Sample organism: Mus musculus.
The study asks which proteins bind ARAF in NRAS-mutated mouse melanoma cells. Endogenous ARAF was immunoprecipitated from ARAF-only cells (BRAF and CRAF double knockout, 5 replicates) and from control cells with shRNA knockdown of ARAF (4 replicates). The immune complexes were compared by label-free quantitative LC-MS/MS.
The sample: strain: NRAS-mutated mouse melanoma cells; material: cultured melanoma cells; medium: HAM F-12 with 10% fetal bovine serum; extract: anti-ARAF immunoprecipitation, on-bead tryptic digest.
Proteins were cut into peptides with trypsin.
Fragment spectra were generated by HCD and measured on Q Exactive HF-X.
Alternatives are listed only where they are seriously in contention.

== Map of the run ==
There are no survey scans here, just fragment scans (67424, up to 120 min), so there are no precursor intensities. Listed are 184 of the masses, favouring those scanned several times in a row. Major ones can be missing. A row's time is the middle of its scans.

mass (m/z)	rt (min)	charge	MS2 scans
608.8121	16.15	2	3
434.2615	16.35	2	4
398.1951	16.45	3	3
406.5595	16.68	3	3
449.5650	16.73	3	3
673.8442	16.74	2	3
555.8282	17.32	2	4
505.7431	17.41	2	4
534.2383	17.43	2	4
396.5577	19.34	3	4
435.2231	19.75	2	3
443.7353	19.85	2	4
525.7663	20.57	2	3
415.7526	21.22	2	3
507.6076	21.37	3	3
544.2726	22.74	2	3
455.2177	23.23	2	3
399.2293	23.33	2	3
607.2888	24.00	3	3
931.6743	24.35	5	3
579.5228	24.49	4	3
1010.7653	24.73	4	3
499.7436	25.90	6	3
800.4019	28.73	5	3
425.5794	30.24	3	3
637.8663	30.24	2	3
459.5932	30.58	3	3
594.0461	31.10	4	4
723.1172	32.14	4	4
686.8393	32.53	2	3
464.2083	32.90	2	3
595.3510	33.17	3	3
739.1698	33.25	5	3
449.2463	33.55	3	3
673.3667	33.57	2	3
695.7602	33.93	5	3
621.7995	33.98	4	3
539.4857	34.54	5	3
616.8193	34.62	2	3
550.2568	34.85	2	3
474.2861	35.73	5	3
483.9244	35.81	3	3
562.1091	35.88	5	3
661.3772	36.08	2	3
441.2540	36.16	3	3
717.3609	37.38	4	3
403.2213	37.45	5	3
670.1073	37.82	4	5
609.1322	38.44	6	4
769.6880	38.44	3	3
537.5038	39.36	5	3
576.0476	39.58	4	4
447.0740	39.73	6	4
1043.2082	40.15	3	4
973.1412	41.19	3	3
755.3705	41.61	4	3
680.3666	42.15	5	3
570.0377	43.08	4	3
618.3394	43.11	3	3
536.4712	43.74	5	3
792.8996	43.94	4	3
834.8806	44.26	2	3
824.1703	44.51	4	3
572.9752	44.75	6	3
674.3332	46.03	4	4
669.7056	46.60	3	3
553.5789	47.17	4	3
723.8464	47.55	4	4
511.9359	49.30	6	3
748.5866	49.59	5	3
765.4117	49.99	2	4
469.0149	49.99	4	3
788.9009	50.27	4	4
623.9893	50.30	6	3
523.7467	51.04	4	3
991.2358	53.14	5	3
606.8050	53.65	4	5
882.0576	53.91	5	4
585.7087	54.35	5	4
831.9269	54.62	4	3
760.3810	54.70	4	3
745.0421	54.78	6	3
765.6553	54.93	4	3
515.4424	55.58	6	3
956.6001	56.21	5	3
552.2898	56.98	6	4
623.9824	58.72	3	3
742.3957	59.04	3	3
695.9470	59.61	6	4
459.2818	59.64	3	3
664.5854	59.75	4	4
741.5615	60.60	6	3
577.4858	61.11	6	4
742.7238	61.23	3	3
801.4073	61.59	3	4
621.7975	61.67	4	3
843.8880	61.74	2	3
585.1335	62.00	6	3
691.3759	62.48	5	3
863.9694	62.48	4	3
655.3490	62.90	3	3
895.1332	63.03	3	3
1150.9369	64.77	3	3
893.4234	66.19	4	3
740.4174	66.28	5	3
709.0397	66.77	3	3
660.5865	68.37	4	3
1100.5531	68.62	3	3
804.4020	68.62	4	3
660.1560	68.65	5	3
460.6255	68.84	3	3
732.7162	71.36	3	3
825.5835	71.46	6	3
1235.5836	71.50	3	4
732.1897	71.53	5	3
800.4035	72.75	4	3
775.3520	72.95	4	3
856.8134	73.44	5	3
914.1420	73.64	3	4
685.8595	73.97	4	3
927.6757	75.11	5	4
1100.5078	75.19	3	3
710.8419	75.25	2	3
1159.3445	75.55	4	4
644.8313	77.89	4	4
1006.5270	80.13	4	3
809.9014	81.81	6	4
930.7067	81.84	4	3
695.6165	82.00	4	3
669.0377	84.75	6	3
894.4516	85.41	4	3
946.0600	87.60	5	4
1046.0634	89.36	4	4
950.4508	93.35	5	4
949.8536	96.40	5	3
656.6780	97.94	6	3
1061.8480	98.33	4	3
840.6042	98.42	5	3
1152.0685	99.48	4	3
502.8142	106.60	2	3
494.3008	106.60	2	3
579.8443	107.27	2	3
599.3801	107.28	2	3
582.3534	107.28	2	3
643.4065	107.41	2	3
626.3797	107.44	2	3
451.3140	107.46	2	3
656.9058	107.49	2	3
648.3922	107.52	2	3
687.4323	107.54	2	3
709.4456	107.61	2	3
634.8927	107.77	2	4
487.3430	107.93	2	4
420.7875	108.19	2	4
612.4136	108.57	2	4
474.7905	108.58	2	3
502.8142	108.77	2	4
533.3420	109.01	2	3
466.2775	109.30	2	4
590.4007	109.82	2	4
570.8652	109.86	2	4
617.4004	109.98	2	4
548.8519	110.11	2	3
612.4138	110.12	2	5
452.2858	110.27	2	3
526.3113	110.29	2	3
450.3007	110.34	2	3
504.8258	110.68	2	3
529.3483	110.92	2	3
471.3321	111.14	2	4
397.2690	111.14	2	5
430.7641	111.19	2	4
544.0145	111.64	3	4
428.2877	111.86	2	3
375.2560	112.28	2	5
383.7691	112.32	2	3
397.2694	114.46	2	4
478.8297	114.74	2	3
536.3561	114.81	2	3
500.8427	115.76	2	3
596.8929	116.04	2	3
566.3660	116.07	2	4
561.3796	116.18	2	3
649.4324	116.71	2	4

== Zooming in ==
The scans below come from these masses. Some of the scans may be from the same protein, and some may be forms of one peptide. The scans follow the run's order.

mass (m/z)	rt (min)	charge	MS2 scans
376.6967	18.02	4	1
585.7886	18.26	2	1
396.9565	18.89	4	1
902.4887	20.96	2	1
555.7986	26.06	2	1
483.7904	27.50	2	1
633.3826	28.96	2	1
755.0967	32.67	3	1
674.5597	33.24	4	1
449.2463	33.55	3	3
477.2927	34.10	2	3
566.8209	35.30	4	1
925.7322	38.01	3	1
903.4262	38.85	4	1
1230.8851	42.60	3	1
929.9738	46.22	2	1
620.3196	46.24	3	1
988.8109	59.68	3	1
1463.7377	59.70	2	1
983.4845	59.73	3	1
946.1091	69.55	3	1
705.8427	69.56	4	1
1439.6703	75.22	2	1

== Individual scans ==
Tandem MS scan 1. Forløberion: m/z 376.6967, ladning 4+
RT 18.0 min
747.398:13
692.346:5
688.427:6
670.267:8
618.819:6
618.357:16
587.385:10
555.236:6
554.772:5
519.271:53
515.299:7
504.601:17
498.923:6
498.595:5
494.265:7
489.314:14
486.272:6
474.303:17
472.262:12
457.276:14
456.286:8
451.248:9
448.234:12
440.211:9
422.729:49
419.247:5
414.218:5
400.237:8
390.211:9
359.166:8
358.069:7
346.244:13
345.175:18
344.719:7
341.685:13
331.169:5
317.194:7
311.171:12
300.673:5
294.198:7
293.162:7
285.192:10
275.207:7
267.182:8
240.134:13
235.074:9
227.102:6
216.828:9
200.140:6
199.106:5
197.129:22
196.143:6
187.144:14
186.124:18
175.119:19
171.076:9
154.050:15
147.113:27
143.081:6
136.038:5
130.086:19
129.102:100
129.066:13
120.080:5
Candidate: QKAEDDETLQAKK
Match probability: 0.99
Matched peaks: b2-H2O++ = 120.080; y1-H2O = 129.102; y1-NH3 = 130.086; y1 = 147.113; b2-NH3 = 240.134; y2 = 275.207; y5++ = 294.198; b3-NH3 = 311.171; y6++ = 344.719; y3 = 346.244; y7-H2O++ = 400.237; b4-NH3 = 440.211; y4-NH3 = 457.276; y4 = 474.303; b5-NH3 = 555.236; y5 = 587.385; b6-NH3 = 670.267; y6 = 688.427

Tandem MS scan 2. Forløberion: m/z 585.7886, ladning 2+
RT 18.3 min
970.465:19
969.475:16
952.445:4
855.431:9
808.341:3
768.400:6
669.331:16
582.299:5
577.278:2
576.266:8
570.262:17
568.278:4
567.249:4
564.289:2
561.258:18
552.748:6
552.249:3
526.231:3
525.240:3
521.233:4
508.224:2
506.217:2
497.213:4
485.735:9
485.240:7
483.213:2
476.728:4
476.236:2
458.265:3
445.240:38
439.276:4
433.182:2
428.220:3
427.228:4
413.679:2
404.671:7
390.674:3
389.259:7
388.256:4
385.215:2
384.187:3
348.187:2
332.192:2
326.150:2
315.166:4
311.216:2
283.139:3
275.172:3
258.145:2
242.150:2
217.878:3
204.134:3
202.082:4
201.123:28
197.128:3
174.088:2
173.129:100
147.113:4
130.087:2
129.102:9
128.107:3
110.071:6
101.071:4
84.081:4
Candidate: TVNSVSHPGSGK isolated at M+1
Match probability: 0.80
Other candidates: TVN[Deamidated]SVSHPGSGK (0.10)
The extra dalton could be deamidation or an isotope peak.
Matched peaks (first sequence): K-NH3 immonium = 84.081; H immonium = 110.071; y1-H2O = 129.102; y1-NH3 = 130.087; y1 = 147.113; a2 = 173.129; int(NS-CO) = 174.088; b2 = 201.123; int(NS) = 202.082; y2 = 204.134; y6-NH3++ = 283.139; b3 = 315.166; y4 = 348.187; b4-H2O = 384.187; y5-H2O = 427.228; y9++ = 428.220; y5 = 445.240; y10-H2O++ = 476.236; y10-NH3++ = 476.728; y10++ = 485.240; y6-H2O = 564.289; y6 = 582.299; y7 = 669.331; y8 = 768.400; y9 = 855.431; y10-NH3 = 952.445; y10 = 969.475

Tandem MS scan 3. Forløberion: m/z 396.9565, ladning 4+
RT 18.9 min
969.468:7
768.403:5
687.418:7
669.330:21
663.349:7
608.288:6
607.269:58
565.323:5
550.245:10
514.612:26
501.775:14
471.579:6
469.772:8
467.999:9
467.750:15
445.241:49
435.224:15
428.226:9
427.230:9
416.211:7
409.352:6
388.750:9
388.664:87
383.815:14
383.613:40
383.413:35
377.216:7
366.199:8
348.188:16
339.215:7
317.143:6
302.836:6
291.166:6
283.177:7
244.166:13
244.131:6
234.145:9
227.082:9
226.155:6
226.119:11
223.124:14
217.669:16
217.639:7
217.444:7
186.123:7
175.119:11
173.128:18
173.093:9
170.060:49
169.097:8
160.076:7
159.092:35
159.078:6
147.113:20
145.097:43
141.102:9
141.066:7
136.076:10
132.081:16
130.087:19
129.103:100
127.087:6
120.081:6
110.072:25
Candidate: TAN[Deamidated]KTVNSVSHPGSGK
Match probability: 0.70
Other candidates: TANKTVN[Deamidated]SVSHPGSGK (0.15); TANKTVNSVSHPGSGK isolated at M+1 (0.05)
The extra dalton could be deamidation or an isotope peak.
Matched peaks (first sequence): H immonium = 110.072; y1-H2O = 129.103; y1-NH3 = 130.087; a2 = 145.097; y1 = 147.113; b2 = 173.093; y2-H2O = 186.123; y5++ = 223.124; y3 = 291.166; y4 = 348.188; b4 = 416.211; y5-H2O = 427.230; y9++ = 428.226; y5 = 445.241; y14+++ = 471.579; y7 = 669.330; y8 = 768.403; y10 = 969.468

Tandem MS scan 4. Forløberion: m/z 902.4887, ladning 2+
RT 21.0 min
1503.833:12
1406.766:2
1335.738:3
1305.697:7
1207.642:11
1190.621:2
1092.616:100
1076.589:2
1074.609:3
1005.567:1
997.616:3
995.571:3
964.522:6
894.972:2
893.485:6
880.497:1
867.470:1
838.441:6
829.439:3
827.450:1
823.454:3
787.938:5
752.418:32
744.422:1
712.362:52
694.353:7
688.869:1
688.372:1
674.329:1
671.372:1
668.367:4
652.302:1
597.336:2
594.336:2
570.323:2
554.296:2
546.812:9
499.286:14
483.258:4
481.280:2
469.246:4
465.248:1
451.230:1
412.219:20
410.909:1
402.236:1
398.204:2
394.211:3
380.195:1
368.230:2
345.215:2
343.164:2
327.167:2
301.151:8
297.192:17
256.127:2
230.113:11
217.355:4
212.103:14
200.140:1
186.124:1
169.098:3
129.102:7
Candidate: ASAAPAKDPPARTAPGPTK
Match probability: 0.99
Matched peaks: y1-H2O = 129.102; int(AP) = 169.098; int(AK) = 200.140; b3-H2O = 212.103; b3 = 230.113; int(GPT) = 256.127; int(PAK) = 297.192; b4 = 301.151; int(SAAP) = 327.167; y3 = 345.215; int(APAK) = 368.230; b5-H2O = 380.195; b5 = 398.204; y4 = 402.236; int(PAKD) = 412.219; b6-H2O = 451.230; b6 = 469.246; y5-H2O = 481.280; y5 = 499.286; y11++ = 546.812; y6 = 570.323; int(PPARTA) = 594.336; b7 = 597.336; y13++ = 668.367; y7 = 671.372; b8-H2O = 694.353; b8 = 712.362; y15++ = 752.418; y16++ = 787.938; y17++ = 823.454; b18++ = 829.439; y9-H2O = 880.497; parent-H2O++ = 893.485; y10 = 995.571; y11-H2O = 1074.609; y11 = 1092.616; y12-NH3 = 1190.621; y12 = 1207.642; b14 = 1305.697; y13 = 1335.738; y14 = 1406.766; y15 = 1503.833

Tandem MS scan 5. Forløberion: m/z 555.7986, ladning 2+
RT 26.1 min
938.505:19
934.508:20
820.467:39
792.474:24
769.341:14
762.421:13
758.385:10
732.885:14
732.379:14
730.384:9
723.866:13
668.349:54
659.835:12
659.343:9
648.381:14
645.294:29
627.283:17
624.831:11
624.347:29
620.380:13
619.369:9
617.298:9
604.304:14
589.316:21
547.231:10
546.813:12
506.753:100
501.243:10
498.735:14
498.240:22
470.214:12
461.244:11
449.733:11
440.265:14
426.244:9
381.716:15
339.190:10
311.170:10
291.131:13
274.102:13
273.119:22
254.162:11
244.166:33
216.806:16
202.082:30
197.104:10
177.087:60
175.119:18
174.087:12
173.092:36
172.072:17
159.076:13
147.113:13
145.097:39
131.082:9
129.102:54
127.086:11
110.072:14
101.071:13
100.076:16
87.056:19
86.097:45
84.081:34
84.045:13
Candidate: ATPRPTPVNSA
Match probability: 0.99
Matched peaks: N immonium = 87.056; a2 = 145.097; y2-H2O = 159.076; b2 = 173.092; y2 = 177.087; y3-H2O = 273.119; y3-NH3 = 274.102; y3 = 291.131; int(PVN) = 311.170; b4 = 426.244; y9-NH3++ = 461.244; b6 = 624.347; int(PRPTPV) = 648.381; a8 = 792.474; b8 = 820.467; b9 = 934.508; y9 = 938.505

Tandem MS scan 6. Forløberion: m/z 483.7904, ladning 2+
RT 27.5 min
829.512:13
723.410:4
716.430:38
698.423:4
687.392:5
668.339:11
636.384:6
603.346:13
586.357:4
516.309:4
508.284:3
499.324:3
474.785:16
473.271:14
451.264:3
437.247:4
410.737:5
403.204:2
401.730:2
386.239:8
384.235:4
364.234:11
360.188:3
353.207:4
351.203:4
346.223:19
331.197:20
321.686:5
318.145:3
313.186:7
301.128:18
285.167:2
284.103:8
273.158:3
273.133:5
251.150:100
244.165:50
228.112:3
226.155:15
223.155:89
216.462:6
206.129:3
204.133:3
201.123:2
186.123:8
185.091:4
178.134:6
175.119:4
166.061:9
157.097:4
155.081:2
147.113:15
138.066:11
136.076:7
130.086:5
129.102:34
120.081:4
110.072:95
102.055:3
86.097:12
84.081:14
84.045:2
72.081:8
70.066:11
Candidate: HLLSGKSPK
Match probability: 0.99
Matched peaks: P immonium = 70.066; K-NH3 immonium = 84.081; L/I immonium = 86.097; H immonium = 110.072; y1-H2O = 129.102; y1-NH3 = 130.086; y1 = 147.113; int(SP-CO) = 157.097; int(SP) = 185.091; int(GK) = 186.123; int(LS) = 201.123; a2 = 223.155; y2-H2O = 226.155; y2 = 244.165; b2 = 251.150; int(SGK) = 273.158; y3-H2O = 313.186; y3 = 331.197; b3-H2O = 346.223; b7-H2O++ = 353.207; int(SGKS) = 360.188; b3 = 364.234; int(LSGK) = 386.239; b8-H2O++ = 401.730; b8++ = 410.737; b4 = 451.264; parent-H2O++ = 474.785; b5 = 508.284; y5 = 516.309; y6 = 603.346; b6 = 636.384; y7-H2O = 698.423; y7 = 716.430; b7 = 723.410; y8 = 829.512

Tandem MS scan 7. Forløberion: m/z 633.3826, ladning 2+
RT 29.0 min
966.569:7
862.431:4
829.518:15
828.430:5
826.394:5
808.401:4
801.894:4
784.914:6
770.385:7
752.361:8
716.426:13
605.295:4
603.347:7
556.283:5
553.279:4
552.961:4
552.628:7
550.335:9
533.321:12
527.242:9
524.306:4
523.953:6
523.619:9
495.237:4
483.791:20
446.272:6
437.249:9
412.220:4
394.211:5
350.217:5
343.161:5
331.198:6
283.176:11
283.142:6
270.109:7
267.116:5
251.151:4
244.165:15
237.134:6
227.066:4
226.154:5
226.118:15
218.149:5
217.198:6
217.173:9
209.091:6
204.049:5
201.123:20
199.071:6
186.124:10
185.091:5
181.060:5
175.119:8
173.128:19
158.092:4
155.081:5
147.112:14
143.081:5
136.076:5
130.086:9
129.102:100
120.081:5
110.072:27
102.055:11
Against scan 6, this peptide measures about 299.18 Da heavier. The peaks in common include that scan's y1, y2, y3, y6, y7 and y8. Shifted by that mass: scan 6's b2 to 550.335 (b5 here).
Candidate: TVVHLLSGKSPK
Match probability: 0.99
Matched peaks: H immonium = 110.072; y1-H2O = 129.102; y1-NH3 = 130.086; y1 = 147.112; a2 = 173.128; b2 = 201.123; y2-H2O = 226.154; y2 = 244.165; y3 = 331.198; int(VHL) = 350.217; b4 = 437.249; y9++ = 483.791; y10++ = 533.321; b5 = 550.335; y6 = 603.347; y7 = 716.426; y8 = 829.518; y9 = 966.569

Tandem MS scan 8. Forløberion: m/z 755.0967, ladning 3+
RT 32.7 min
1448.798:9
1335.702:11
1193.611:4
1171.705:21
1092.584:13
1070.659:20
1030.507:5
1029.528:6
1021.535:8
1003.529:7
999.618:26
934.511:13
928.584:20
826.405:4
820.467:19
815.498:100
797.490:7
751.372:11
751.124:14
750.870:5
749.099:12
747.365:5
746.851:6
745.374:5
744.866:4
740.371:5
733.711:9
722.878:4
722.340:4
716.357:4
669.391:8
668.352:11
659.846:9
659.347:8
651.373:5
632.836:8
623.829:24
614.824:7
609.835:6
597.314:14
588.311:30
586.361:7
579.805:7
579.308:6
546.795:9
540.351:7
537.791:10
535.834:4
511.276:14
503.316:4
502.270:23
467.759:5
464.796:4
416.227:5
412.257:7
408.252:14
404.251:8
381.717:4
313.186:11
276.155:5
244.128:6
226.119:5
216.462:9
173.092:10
Relative to scan 5, this peptide measures about 1152.69 Da heavier. Recurring here: scan 5's b2, b8 and b9.
Candidate: ATPRPTPVNSATAALPSKVKEK
Match probability: 0.99
Matched peaks: b2 = 173.092; int(ATA-H2O) = 226.119; int(ATA) = 244.128; y2 = 276.155; int(PSK) = 313.186; y3 = 404.251; y7++ = 408.252; int(PSKV) = 412.257; y8++ = 464.796; b9++ = 467.759; b10-H2O++ = 502.270; y4 = 503.316; b10++ = 511.276; y10++ = 535.834; b11-H2O++ = 537.791; int(PSKVK) = 540.351; b11++ = 546.795; y11++ = 586.361; b12-H2O++ = 588.311; b12++ = 597.314; b13-H2O++ = 623.829; b13++ = 632.836; b14-H2O++ = 659.347; b14-NH3++ = 659.846; b14++ = 668.352; int(PSKVKE) = 669.391; parent-H2O+++ = 749.099; y7-H2O = 797.490; y7 = 815.498; b8 = 820.467; y8 = 928.584; b9 = 934.511; y9 = 999.618; b10-H2O = 1003.529; b10 = 1021.535; y10 = 1070.659; b11 = 1092.584; y11 = 1171.705; b12 = 1193.611; b14 = 1335.702; b15 = 1448.798

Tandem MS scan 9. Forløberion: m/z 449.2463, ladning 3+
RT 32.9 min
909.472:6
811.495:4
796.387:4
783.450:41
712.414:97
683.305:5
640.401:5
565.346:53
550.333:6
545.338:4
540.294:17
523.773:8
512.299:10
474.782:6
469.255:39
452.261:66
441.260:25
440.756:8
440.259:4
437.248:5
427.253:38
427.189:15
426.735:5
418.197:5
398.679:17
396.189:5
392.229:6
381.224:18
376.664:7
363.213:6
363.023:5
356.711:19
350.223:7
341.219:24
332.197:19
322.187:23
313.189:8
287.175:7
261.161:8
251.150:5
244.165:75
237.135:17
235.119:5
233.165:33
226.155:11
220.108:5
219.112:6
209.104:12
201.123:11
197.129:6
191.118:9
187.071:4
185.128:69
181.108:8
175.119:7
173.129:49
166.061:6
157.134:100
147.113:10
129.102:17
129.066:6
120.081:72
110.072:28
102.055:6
Relative to scan 7, the neutral mass is about 79.97 Da heavier. Shared peaks include that scan's b2, b4, b5, y1 and y2. Moved by the same mass, divided by the ion's charge: that scan's y6 to 683.305, y7 to 796.387, y8 to 909.472, y9++ to 523.773.
Candidate: TVVHLLSGKS[Phospho]PK
Match probability: 0.75
Other candidates: TVVHLLS[Phospho]GKSPK (0.20)
The fragments leave the site open.
Matched peaks (first sequence): H immonium = 110.072; y1-H2O = 129.102; y1 = 147.113; a2 = 173.129; b2 = 201.123; y2-H2O = 226.155; y2 = 244.165; y3-H3PO4 = 313.189; b4 = 437.248; y9-H3PO4++ = 474.782; y9++ = 523.773; b5 = 550.333; y6 = 683.305; y7 = 796.387; y8-H3PO4 = 811.495; y8 = 909.472

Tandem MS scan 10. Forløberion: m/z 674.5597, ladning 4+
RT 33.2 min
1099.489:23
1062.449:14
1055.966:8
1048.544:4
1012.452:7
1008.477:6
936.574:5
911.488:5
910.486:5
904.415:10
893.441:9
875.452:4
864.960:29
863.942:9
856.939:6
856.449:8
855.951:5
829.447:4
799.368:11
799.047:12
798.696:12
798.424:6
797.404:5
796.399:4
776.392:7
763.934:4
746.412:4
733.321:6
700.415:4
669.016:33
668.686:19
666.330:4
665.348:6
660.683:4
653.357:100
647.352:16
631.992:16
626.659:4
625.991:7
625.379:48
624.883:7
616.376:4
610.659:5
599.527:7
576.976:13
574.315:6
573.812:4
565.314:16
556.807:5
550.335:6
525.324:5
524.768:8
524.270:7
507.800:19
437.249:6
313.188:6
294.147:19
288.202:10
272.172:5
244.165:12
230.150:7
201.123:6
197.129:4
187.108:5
Candidate: VSDPVSSSESSDQEKEEEAATERAK
Match probability: 0.90
Matched peaks: b2 = 187.108; y2-NH3 = 201.123; y20+++ = 733.321; y7 = 746.412; y22+++ = 798.696; y8 = 875.452; y16++ = 904.415; y18++ = 1012.452; y19++ = 1055.966; b11 = 1062.449; y20++ = 1099.489

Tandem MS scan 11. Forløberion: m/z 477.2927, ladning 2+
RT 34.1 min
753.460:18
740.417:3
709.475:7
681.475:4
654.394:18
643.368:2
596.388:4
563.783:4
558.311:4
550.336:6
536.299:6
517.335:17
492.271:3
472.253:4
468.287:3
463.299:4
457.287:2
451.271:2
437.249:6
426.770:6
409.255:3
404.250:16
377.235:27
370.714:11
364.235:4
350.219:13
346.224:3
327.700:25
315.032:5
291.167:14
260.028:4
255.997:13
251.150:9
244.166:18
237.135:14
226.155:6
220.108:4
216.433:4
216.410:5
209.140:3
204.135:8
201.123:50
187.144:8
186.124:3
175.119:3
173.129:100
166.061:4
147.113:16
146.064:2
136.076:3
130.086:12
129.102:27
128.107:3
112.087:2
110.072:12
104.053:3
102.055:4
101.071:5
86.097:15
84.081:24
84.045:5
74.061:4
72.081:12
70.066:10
Against scan 7, the neutral mass is about 312.18 Da lighter. Shared peaks include scan 7's b2, b4, b5 and y1. Moved by the same mass, divided by the ion's charge: that scan's y6 to 291.167 (y3 here), y7 to 404.250 (y4 here), y8 to 517.335 (y5 here), y9 to 654.394 (y6 here), y9++ to 327.700 (y6++ here).
Candidate: TVVHLLSGK
Match probability: 0.99
Matched peaks: V immonium = 72.081; a1 = 74.061; K-NH3 immonium = 84.081; L/I immonium = 86.097; H immonium = 110.072; y1-H2O = 129.102; y1-NH3 = 130.086; y1 = 147.113; a2 = 173.129; y2-H2O = 186.124; b2 = 201.123; y2 = 204.135; int(VH-CO) = 209.140; int(VH) = 237.135; int(HL) = 251.150; y3 = 291.167; y6++ = 327.700; int(VHL) = 350.219; int(HLL) = 364.235; y7++ = 377.235; y4 = 404.250; a4 = 409.255; y8++ = 426.770; b4 = 437.249; int(VHLL) = 463.299; parent-H2O++ = 468.287; y5 = 517.335; b5 = 550.336; y6 = 654.394; y7 = 753.460

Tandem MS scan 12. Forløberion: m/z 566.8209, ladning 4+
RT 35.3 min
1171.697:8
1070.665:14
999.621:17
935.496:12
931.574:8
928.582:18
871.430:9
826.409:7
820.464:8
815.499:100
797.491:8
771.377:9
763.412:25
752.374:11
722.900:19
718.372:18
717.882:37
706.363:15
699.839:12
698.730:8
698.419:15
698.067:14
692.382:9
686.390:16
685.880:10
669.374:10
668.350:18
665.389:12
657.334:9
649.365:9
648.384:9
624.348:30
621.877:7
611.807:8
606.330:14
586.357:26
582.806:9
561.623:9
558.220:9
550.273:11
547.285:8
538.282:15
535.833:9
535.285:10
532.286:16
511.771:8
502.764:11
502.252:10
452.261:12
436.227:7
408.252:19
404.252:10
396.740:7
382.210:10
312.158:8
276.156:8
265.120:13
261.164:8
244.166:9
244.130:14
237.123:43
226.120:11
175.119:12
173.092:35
Against scan 8, the neutral mass is about 0.99 Da heavier. Recurring here: scan 8's y7, y7++, y8, y9, y10, y10++, y11 and y11++. Shifted by that mass, divided by the ion's charge: scan 8's b9 to 935.496, b10++ to 511.771, b11++ to 547.285.
Candidate: ATPRPTPVN[Deamidated]SATAALPSKVKEK
Match probability: 0.99
Matched peaks: b2 = 173.092; int(ATA-H2O) = 226.120; int(ATA) = 244.130; y2 = 276.156; int(PVN[Deamidated]) = 312.158; y3 = 404.252; y7++ = 408.252; int(TPRP) = 452.261; b10-H2O++ = 502.764; b10++ = 511.771; y10++ = 535.833; b11-H2O++ = 538.282; b11++ = 547.285; y11++ = 586.357; b6-H2O = 606.330; y12++ = 621.877; b6 = 624.348; int(PRPTPV) = 648.384; y13++ = 665.389; y20+++ = 698.067; y14++ = 722.900; y7-H2O = 797.491; y7 = 815.499; b8 = 820.464; y8 = 928.582; b9 = 935.496; y9 = 999.621; y10 = 1070.665; y11 = 1171.697

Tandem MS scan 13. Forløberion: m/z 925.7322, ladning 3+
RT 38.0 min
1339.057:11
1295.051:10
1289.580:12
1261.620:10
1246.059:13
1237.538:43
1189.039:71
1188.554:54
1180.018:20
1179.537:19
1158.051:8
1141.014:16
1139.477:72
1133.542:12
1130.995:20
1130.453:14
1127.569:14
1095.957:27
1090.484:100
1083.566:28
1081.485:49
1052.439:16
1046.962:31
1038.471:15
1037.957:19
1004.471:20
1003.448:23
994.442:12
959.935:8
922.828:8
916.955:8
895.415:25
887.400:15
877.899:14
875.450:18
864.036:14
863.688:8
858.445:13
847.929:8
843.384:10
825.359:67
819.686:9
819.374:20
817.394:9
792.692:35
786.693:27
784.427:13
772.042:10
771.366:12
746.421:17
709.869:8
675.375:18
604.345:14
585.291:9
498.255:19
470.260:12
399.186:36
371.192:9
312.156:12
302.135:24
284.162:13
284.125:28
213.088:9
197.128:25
Compared with scan 10, the neutral mass is about 79.97 Da heavier. The peaks in common include that scan's y7 and y8. Moved by the same mass, divided by the ion's charge: that scan's y18++ to 1052.439, y19++ to 1095.957, y20++ to 1139.477, y22+++ to 825.359.
Candidate: VSDPVSSSESS[Phospho]DQEKEEEAATERAK
Match probability: 0.60
Other candidates: VSDPVSSSES[Phospho]SDQEKEEEAATERAK (0.40)
The fragments leave the site open.
Matched peaks (first sequence): int(PV) = 197.128; int(DP) = 213.088; b3-H2O = 284.125; int(PVS) = 284.162; b3 = 302.135; int(DPV) = 312.156; a4 = 371.192; b4 = 399.186; a5 = 470.260; b5 = 498.255; b6 = 585.291; y5 = 604.345; y6 = 675.375; y7 = 746.421; y14++ = 817.394; y22+++ = 825.359; y8-NH3 = 858.445; y8 = 875.450; y16-H3PO4++ = 895.415; y17-H3PO4++ = 959.935; y18-H3PO4++ = 1003.448; y19-H3PO4++ = 1046.962; y18++ = 1052.439; y20-H3PO4++ = 1090.484; y19++ = 1095.957; y20-H2O++ = 1130.453; y10 = 1133.542; y20++ = 1139.477; y21-H2O++ = 1180.018; y22-H3PO4++ = 1188.554; y22++ = 1237.538; y23-H3PO4++ = 1246.059; y11 = 1261.620; y24-H3PO4++ = 1289.580; y23++ = 1295.051

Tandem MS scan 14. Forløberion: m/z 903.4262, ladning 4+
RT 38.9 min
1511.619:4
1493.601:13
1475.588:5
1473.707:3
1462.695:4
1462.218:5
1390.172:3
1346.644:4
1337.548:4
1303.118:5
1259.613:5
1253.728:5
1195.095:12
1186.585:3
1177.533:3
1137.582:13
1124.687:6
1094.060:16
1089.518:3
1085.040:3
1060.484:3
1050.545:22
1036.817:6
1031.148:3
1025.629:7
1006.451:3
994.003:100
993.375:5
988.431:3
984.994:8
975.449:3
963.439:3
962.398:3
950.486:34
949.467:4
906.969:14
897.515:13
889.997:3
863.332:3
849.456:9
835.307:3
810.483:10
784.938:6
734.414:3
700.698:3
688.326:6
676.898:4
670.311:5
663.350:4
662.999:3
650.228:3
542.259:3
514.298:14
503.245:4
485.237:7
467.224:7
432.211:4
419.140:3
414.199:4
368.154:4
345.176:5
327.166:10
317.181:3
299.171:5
Candidate: SGTVSAGQGSSSSEDSSISSDETDVEVKSPAKPAQAK
Match probability: 0.99
Matched peaks: a4 = 317.181; b4-H2O = 327.166; b4 = 345.176; b5-H2O = 414.199; int(SSED) = 419.140; b5 = 432.211; b6-H2O = 485.237; b6 = 503.245; y5 = 514.298; b7-H2O = 542.259; y19+++ = 662.999; b8-H2O = 670.311; y13++ = 676.898; b8 = 688.326; y20+++ = 700.698; y14++ = 734.414; y15++ = 784.938; y8 = 810.483; y16++ = 849.456; y9 = 897.515; y17++ = 906.969; y18++ = 950.486; y19-H2O++ = 984.994; b12-H2O = 988.431; y19++ = 994.003; b12 = 1006.451; y31+++ = 1036.817; y20++ = 1050.545; y32+++ = 1060.484; y21-H2O++ = 1085.040; y33+++ = 1089.518; y21++ = 1094.060; y11 = 1124.687; y22++ = 1137.582; y23-NH3++ = 1186.585; y23++ = 1195.095; y12 = 1253.728; y24++ = 1259.613; y25++ = 1303.118; b15 = 1337.548; y26++ = 1346.644; y27++ = 1390.172; b17-H2O = 1493.601; b17 = 1511.619

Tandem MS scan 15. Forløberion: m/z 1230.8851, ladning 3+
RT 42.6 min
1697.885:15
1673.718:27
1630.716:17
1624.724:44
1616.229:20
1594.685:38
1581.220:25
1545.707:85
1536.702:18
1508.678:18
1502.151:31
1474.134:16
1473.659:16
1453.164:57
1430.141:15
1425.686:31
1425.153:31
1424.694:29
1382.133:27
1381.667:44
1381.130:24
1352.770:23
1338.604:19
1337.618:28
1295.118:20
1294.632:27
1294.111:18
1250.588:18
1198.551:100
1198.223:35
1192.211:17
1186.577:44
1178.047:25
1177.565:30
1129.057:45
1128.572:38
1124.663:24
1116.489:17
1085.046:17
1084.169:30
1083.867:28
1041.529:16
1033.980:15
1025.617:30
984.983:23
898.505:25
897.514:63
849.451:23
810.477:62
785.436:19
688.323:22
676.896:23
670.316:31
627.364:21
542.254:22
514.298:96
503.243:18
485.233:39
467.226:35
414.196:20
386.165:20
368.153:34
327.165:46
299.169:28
Relative to scan 14, the neutral mass is about 79.96 Da heavier. The peaks in common include that scan's b6, b8, y5, y8, y9, y11, y13++ and y16++. Moved by the same mass, divided by the ion's charge: scan 14's y19++ to 1033.980, y22++ to 1177.565, y27++ to 1430.141.
Candidate: SGTVSAGQGSSSSEDSSIS[Phospho]SDETDVEVKSPAKPAQAK
Match probability: 0.65
Other candidates: SGTVSAGQGSSSSEDSSISS[Phospho]DETDVEVKSPAKPAQAK (0.30)
The fragments leave the site open.
Matched peaks (first sequence): b4-H2O = 327.165; b5-H2O = 414.196; b6-H2O = 485.233; b6 = 503.243; y5 = 514.298; b7-H2O = 542.254; y12++ = 627.364; b8-H2O = 670.316; y13++ = 676.896; b8 = 688.323; y8 = 810.477; y16++ = 849.451; y9 = 897.514; y19-H3PO4++ = 984.983; y10 = 1025.617; y19++ = 1033.980; y20-H3PO4++ = 1041.529; y21-H3PO4++ = 1085.046; y11 = 1124.663; y22-H3PO4++ = 1128.572; y22++ = 1177.565; parent-H3PO4+++ = 1198.223; parent-H3PO4+++ iso1 = 1198.551; y24-H3PO4++ = 1250.588; y25-H3PO4++ = 1294.111; y26-H3PO4++ = 1337.618; y13 = 1352.770; y27-H3PO4++ = 1381.130; y28-H3PO4++ = 1424.694; y27++ = 1430.141; y29-H3PO4++ = 1453.164; y28++ = 1473.659; y29++ = 1502.151; y31-H3PO4++ = 1545.707; y32-H3PO4++ = 1581.220; y31++ = 1594.685; b18 = 1624.724; y33++ = 1673.718; y16 = 1697.885

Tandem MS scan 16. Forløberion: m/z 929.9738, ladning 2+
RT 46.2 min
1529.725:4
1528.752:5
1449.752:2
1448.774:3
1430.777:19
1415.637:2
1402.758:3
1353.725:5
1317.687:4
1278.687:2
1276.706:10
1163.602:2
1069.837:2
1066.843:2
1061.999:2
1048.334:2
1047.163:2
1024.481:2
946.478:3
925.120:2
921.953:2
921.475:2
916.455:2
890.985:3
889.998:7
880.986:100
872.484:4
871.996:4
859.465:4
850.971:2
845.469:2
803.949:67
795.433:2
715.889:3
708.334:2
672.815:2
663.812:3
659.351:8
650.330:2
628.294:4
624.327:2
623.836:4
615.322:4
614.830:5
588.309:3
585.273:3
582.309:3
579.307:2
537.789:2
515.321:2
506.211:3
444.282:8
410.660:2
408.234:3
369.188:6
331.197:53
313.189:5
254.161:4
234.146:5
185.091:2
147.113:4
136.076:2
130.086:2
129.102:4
Candidate: AT[Phospho]PRPTPVNSATAALPSK
Match probability: 0.95
Matched peaks: y1-H2O = 129.102; y1-NH3 = 130.086; y1 = 147.113; int(PS) = 185.091; y2 = 234.146; int(PR) = 254.161; y3-H2O = 313.189; y3 = 331.197; b4-H3PO4 = 408.234; y4 = 444.282; b4 = 506.211; y5 = 515.321; b11-H3PO4++ = 537.789; b12-H3PO4++ = 588.309; b13-H3PO4++ = 623.836; b12-H2O++ = 628.294; b14-H3PO4++ = 659.351; b13-H2O++ = 663.812; b13++ = 672.815; b14++ = 708.334; b15-H3PO4++ = 715.889; y16-NH3++ = 795.433; y16++ = 803.949; y9 = 845.469; parent-H3PO4++ = 880.986; parent-NH3++ = 921.475; b14-H3PO4 = 1317.687; y14 = 1353.725; b15-H3PO4 = 1430.777; b15 = 1528.752

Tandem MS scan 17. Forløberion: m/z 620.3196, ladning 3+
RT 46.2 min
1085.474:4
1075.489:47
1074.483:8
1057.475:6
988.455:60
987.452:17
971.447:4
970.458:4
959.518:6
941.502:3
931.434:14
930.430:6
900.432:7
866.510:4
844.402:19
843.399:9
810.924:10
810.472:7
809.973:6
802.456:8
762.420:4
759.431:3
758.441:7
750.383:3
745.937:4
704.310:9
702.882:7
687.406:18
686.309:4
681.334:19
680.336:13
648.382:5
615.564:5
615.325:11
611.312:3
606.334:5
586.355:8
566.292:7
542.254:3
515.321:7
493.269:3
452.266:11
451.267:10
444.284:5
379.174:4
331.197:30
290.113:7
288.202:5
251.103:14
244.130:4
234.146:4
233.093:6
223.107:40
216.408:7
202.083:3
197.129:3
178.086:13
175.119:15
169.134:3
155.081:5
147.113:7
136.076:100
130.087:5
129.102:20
Same neutral mass as scan 16, in a different charge state and at about the same time. Recurring here: that scan's y1, y2, y3, y4 and y5.
Candidate: AT[Phospho]PRPTPVNSATAALPSK
Match probability: 0.75
Other candidates: ATPRPT[Phospho]PVNSATAALPSK (0.20)
The fragments leave the site open.
Matched peaks (first sequence): y1-H2O = 129.102; y1-NH3 = 130.087; y1 = 147.113; b2-H3PO4 = 155.081; y2 = 234.146; y3 = 331.197; y4 = 444.284; y5 = 515.321; b10-H2O++ = 542.254; y6 = 586.355; b6-H3PO4 = 606.334; b6-H2O = 686.309; y7 = 687.406; b6 = 704.310; y8 = 758.441; b8-H3PO4 = 802.456; b8 = 900.432; y10-H2O = 941.502; y10 = 959.518

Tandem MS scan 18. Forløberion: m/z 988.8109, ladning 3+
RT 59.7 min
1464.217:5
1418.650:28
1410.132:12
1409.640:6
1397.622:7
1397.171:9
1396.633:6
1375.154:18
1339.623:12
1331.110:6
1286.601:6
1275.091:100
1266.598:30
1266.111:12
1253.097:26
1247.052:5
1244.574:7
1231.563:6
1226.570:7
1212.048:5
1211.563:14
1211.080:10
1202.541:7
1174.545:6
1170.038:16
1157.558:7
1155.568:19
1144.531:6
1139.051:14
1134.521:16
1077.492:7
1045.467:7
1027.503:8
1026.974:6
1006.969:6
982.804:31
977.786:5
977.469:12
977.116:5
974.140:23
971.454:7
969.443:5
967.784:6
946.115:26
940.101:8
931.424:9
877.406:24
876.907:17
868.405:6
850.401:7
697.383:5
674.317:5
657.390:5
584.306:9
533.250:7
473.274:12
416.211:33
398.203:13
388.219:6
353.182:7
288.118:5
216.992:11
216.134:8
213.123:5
Candidate: KSAEPLANTVLASETEEEGNAQALGPTAK and a potassium ion in place of a proton (+37.956 Da), position not fixed by the fragments
Match probability: 0.90
Matched peaks: b2 = 216.134; int(SAE) = 288.118; a4 = 388.219; b4-H2O = 398.203; b4 = 416.211; y5 = 473.274; y7 = 657.390; b7 = 697.383; y28+++ = 946.115; b18++ = 969.443; parent-H2O+++ = 982.804; y20++ = 1026.974; y21++ = 1077.492; y22++ = 1134.521; y23++ = 1170.038; y24++ = 1226.570; b25-NH3++ = 1266.598; b25++ = 1275.091; y26-NH3++ = 1331.110; y26++ = 1339.623; y27++ = 1375.154; b28++ = 1409.640; y28-NH3++ = 1410.132; y28++ = 1418.650

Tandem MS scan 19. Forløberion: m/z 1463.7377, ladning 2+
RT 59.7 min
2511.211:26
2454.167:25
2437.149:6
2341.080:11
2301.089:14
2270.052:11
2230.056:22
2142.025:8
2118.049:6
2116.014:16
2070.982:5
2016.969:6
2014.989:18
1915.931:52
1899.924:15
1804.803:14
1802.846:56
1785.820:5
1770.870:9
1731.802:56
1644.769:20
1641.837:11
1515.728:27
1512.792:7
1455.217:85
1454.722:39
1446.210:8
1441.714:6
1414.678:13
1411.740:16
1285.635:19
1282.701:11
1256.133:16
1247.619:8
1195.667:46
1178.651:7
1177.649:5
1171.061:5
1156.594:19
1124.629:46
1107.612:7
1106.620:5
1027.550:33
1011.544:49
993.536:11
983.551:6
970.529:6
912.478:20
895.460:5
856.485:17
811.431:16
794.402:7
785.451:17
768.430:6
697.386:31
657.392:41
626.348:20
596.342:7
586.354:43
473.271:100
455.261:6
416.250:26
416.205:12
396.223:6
Relative to scan 18, the neutral mass is about 37.95 Da lighter. The peaks in common include that scan's b7, y5 and y7.
Candidate: KSAEPLANTVLASETEEEGNAQALGPTAK
Match probability: 0.99
Matched peaks: int(PLAN) = 396.223; y4 = 416.250; y5-H2O = 455.261; y5 = 473.271; y6 = 586.354; int(PLANTV) = 596.342; b6 = 626.348; y7 = 657.392; b7 = 697.386; y8-NH3 = 768.430; y8 = 785.451; b8-NH3 = 794.402; b8 = 811.431; y9 = 856.485; b9-NH3 = 895.460; b9 = 912.478; y10 = 970.529; a10 = 983.551; b10-H2O = 993.536; b10 = 1011.544; y11 = 1027.550; b11-H2O = 1106.620; b11-NH3 = 1107.612; b11 = 1124.629; y12 = 1156.594; b23++ = 1171.061; b12-H2O = 1177.649; b12-NH3 = 1178.651; b12 = 1195.667; b13 = 1282.701; y13 = 1285.635; b14 = 1411.740; y14 = 1414.678; parent-H2O++ = 1454.722; parent-NH3++ = 1455.217; b15 = 1512.792; y15 = 1515.728; b16 = 1641.837; y16 = 1644.769; y17 = 1731.802; b17 = 1770.870; y18-NH3 = 1785.820; y18 = 1802.846; b18 = 1899.924; y19 = 1915.931; y20 = 2014.989; b20 = 2070.982; b21 = 2142.025; b22 = 2270.052; b24-NH3 = 2437.149; b25 = 2511.211

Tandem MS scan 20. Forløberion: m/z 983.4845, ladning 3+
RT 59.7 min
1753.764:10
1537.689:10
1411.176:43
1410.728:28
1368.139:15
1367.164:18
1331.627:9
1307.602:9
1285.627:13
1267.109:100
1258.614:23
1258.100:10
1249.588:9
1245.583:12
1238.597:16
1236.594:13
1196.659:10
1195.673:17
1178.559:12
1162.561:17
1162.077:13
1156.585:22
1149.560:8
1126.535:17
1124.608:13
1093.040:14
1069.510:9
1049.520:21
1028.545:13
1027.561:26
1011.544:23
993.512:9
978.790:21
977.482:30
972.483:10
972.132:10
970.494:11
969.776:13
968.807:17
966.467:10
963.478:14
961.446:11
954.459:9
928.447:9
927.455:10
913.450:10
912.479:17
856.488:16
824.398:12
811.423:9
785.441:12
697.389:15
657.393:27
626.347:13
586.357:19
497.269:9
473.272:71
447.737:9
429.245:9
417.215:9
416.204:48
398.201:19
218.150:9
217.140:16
Relative to scan 19, the neutral mass is about 21.97 Da heavier. Recurring here: that scan's b12, y5, y6, y7, y8, y9, y11 and y12. Moved by the same mass: that scan's y13 to 1307.602, y15 to 1537.689, y17 to 1753.764.
Candidate: KSAEPLANTVLASETEEEGNAQALGPTAK and a sodium ion in place of a proton (+21.982 Da), position not fixed by the fragments
Match probability: 0.90
Matched peaks: y2 = 218.150; b4-H2O = 398.201; b9-H2O++ = 447.737; y5 = 473.272; b10-H2O++ = 497.269; y6 = 586.357; b6 = 626.347; y7 = 657.393; b7 = 697.389; y8 = 785.441; b8 = 811.423; y9 = 856.488; b9 = 912.479; b18++ = 961.446; parent-H2O+++ = 977.482; b10 = 1011.544; y11 = 1027.561; y21++ = 1069.510; y22++ = 1126.535; y12 = 1156.585; y23++ = 1162.077; b12 = 1195.673; b24++ = 1238.597; b25-H2O++ = 1258.100; b25-NH3++ = 1258.614; b25++ = 1267.109; y13 = 1307.602; y26++ = 1331.627; y27++ = 1367.164; y15 = 1537.689; y17 = 1753.764

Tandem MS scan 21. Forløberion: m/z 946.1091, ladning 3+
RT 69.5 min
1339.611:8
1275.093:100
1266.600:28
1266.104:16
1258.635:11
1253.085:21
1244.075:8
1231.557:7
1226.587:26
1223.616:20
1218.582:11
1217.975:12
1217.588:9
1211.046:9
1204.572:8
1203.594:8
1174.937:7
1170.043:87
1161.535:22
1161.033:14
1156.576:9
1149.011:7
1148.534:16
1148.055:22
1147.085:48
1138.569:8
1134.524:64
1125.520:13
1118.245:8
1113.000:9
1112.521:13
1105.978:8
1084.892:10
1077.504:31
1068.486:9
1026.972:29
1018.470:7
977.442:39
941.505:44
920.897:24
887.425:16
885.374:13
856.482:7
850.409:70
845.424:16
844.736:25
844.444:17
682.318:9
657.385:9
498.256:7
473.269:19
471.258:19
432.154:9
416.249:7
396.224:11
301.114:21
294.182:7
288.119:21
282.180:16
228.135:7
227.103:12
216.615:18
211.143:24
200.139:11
Against scan 19, the neutral mass is about 90.16 Da lighter. Shared peaks include scan 19's y4, y5, y7, y9 and y12.
Candidate: SAEPLANTVLASETEEEGNAQALGPTAK with a calcium ion in place of two protons (+37.947 Da); the site is not settled
Match probability: 0.90
Matched peaks: y2-H2O = 200.139; int(PL) = 211.143; int(EP) = 227.103; y5-H2O++ = 228.135; int(PLA) = 282.180; b3 = 288.119; int(EGN) = 301.114; int(PLAN) = 396.224; y4 = 416.249; y5 = 473.269; b5 = 498.256; y7 = 657.385; y25+++ = 850.409; y9 = 856.482; y17++ = 885.374; y18++ = 920.897; y19++ = 977.442; y20-NH3++ = 1018.470; y20++ = 1026.972; y21-H2O++ = 1068.486; y21++ = 1077.504; y22-H2O++ = 1125.520; y22++ = 1134.524; y12-H2O = 1138.569; y12 = 1156.576; y23-H2O++ = 1161.033; y23-NH3++ = 1161.535; y23++ = 1170.043; y24-H2O++ = 1217.588; y24++ = 1226.587; y25-H2O++ = 1266.104; b13-NH3 = 1266.600; y25++ = 1275.093; y26++ = 1339.611

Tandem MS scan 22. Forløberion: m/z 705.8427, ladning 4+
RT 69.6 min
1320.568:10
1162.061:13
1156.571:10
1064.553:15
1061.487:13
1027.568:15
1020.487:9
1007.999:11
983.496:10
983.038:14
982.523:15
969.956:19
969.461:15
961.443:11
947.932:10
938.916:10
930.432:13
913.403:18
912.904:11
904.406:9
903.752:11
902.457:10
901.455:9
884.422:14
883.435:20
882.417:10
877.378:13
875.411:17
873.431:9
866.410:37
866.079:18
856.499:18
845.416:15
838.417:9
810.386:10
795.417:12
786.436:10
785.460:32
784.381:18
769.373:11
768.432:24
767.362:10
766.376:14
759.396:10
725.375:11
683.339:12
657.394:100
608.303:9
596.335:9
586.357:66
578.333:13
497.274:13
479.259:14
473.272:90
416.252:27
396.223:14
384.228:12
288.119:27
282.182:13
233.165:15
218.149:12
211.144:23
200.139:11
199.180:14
Compared with scan 20, this peptide measures about 128.09 Da lighter. Shared peaks include scan 20's y2, y5, y6, y7, y9, y11 and y23++. Moved by the same mass: scan 20's b8 to 683.339 (b7 here), b9 to 784.381 (b8 here), b10 to 883.435 (b9 here).
Candidate: SAEPLANTVLASETEEEGNAQALGPTAK plus a sodium ion in place of a proton (+21.982 Da), site not determined
Match probability: 0.90
Matched peaks: y2-H2O = 200.139; int(PL) = 211.144; y2 = 218.149; int(PLA) = 282.182; b3 = 288.119; y8-H2O++ = 384.228; int(PLAN) = 396.223; y4 = 416.252; y5 = 473.272; int(PLANT) = 497.274; y6 = 586.357; y7 = 657.394; b7 = 683.339; b8-H2O = 766.376; b8-NH3 = 767.362; y8-NH3 = 768.432; y15++ = 769.373; b8 = 784.381; y8 = 785.460; y9 = 856.499; b9-NH3 = 866.410; b9 = 883.435; y18-NH3++ = 904.406; y18++ = 912.904; y18++ iso1 = 913.403; y19++ = 969.461; y19++ iso1 = 969.956; y11 = 1027.568; y23++ = 1162.061

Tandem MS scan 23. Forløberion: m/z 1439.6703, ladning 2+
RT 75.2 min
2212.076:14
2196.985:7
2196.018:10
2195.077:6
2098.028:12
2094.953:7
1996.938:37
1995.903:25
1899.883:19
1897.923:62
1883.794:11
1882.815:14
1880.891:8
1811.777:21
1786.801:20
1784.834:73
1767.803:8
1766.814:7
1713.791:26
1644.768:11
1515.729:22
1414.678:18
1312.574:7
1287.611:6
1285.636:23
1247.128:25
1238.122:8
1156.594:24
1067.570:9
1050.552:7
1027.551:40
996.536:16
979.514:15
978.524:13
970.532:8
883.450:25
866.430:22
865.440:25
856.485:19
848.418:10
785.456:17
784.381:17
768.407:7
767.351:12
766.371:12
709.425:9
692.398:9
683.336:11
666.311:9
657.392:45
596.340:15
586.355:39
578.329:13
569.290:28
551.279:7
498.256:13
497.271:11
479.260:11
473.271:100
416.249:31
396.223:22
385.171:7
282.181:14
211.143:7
Against scan 21, the neutral mass is about 42.02 Da heavier. Recurring here: that scan's b5, y4, y5, y7, y9 and y12.
Candidate: SAEPLANTVLAS[Phospho]ETEEEGNAQALGPTAK
Match probability: 0.98
Matched peaks: int(PL) = 211.143; int(PLA) = 282.181; b4 = 385.171; int(PLAN) = 396.223; y4 = 416.249; y5 = 473.271; int(PLANT) = 497.271; b5 = 498.256; b6-H2O = 551.279; b6 = 569.290; y6 = 586.355; int(PLANTV) = 596.340; y7 = 657.392; b7-NH3 = 666.311; b7 = 683.336; b8-H2O = 766.371; b8-NH3 = 767.351; b8 = 784.381; y8 = 785.456; y9 = 856.485; b9-H2O = 865.440; b9-NH3 = 866.430; b9 = 883.450; y10 = 970.532; b10-H2O = 978.524; b10-NH3 = 979.514; b10 = 996.536; y11 = 1027.551; b11-NH3 = 1050.552; b11 = 1067.570; y12 = 1156.594; y25-H3PO4++ = 1247.128; y13 = 1285.636; y25-NH3++ = 1287.611; y14 = 1414.678; y15 = 1515.729; y16 = 1644.768; y17-H3PO4 = 1713.791; y18-H3PO4 = 1784.834; y17 = 1811.777; y18 = 1882.815; y19-H3PO4 = 1897.923; y19 = 1995.903; y20 = 2094.953; y21-H3PO4 = 2098.028; y21 = 2196.018; y22-H3PO4 = 2212.076

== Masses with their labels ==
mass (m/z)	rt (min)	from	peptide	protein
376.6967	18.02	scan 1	QKAEDDETLQAKK	Tcof1
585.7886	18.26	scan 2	TVNSVSHPGSGK isolated at M+1 (uncertain)	Tcof1
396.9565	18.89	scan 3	TAN[Deamidated]KTVNSVSHPGSGK (uncertain)	Tcof1
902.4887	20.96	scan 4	ASAAPAKDPPARTAPGPTK	Tcof1
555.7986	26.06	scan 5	ATPRPTPVNSA	Tcof1
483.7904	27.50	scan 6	HLLSGKSPK	Tcof1
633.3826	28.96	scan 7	TVVHLLSGKSPK	Tcof1
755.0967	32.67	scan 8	ATPRPTPVNSATAALPSKVKEK	Tcof1
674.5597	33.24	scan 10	VSDPVSSSESSDQEKEEEAATERAK	Tcof1
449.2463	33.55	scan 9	TVVHLLSGKS[Phospho]PK (site uncertain)	Tcof1
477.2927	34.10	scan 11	TVVHLLSGK	Tcof1
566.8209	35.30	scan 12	ATPRPTPVN[Deamidated]SATAALPSKVKEK	Tcof1
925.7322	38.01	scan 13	VSDPVSSSESS[Phospho]DQEKEEEAATERAK (site uncertain)	Tcof1
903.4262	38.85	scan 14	SGTVSAGQGSSSSEDSSISSDETDVEVKSPAKPAQAK	Tcof1
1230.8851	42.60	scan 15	SGTVSAGQGSSSSEDSSIS[Phospho]SDETDVEVKSPAKPAQAK (site uncertain)	Tcof1
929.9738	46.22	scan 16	AT[Phospho]PRPTPVNSATAALPSK	Tcof1
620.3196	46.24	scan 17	AT[Phospho]PRPTPVNSATAALPSK (site uncertain)	Tcof1
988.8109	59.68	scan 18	KSAEPLANTVLASETEEEGNAQALGPTAK with a potassium ion in place of a proton (+37.956 Da) (unlocalised)	Tcof1
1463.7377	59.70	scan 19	KSAEPLANTVLASETEEEGNAQALGPTAK	Tcof1
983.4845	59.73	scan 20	KSAEPLANTVLASETEEEGNAQALGPTAK + a sodium ion in place of a proton (+21.982 Da) (site open)	Tcof1
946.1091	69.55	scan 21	SAEPLANTVLASETEEEGNAQALGPTAK + a calcium ion in place of two protons (+37.947 Da) (site open)	Tcof1
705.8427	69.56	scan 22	SAEPLANTVLASETEEEGNAQALGPTAK + a sodium ion in place of a proton (+21.982 Da) (site open)	Tcof1
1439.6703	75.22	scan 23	SAEPLANTVLAS[Phospho]ETEEEGNAQALGPTAK	Tcof1

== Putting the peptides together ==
- Scans 1, 2, 3, 4, 5, 6, 7, 8, 9, 10, 11, 12, 13, 14, 15, 16, 17, 18, 19, 20, 21, 22 and 23: 14 peptides of Treacle protein (Tcof1, O08784). These scans cover residues 63-75, 78-124 and 129-241 of its 1320 residues.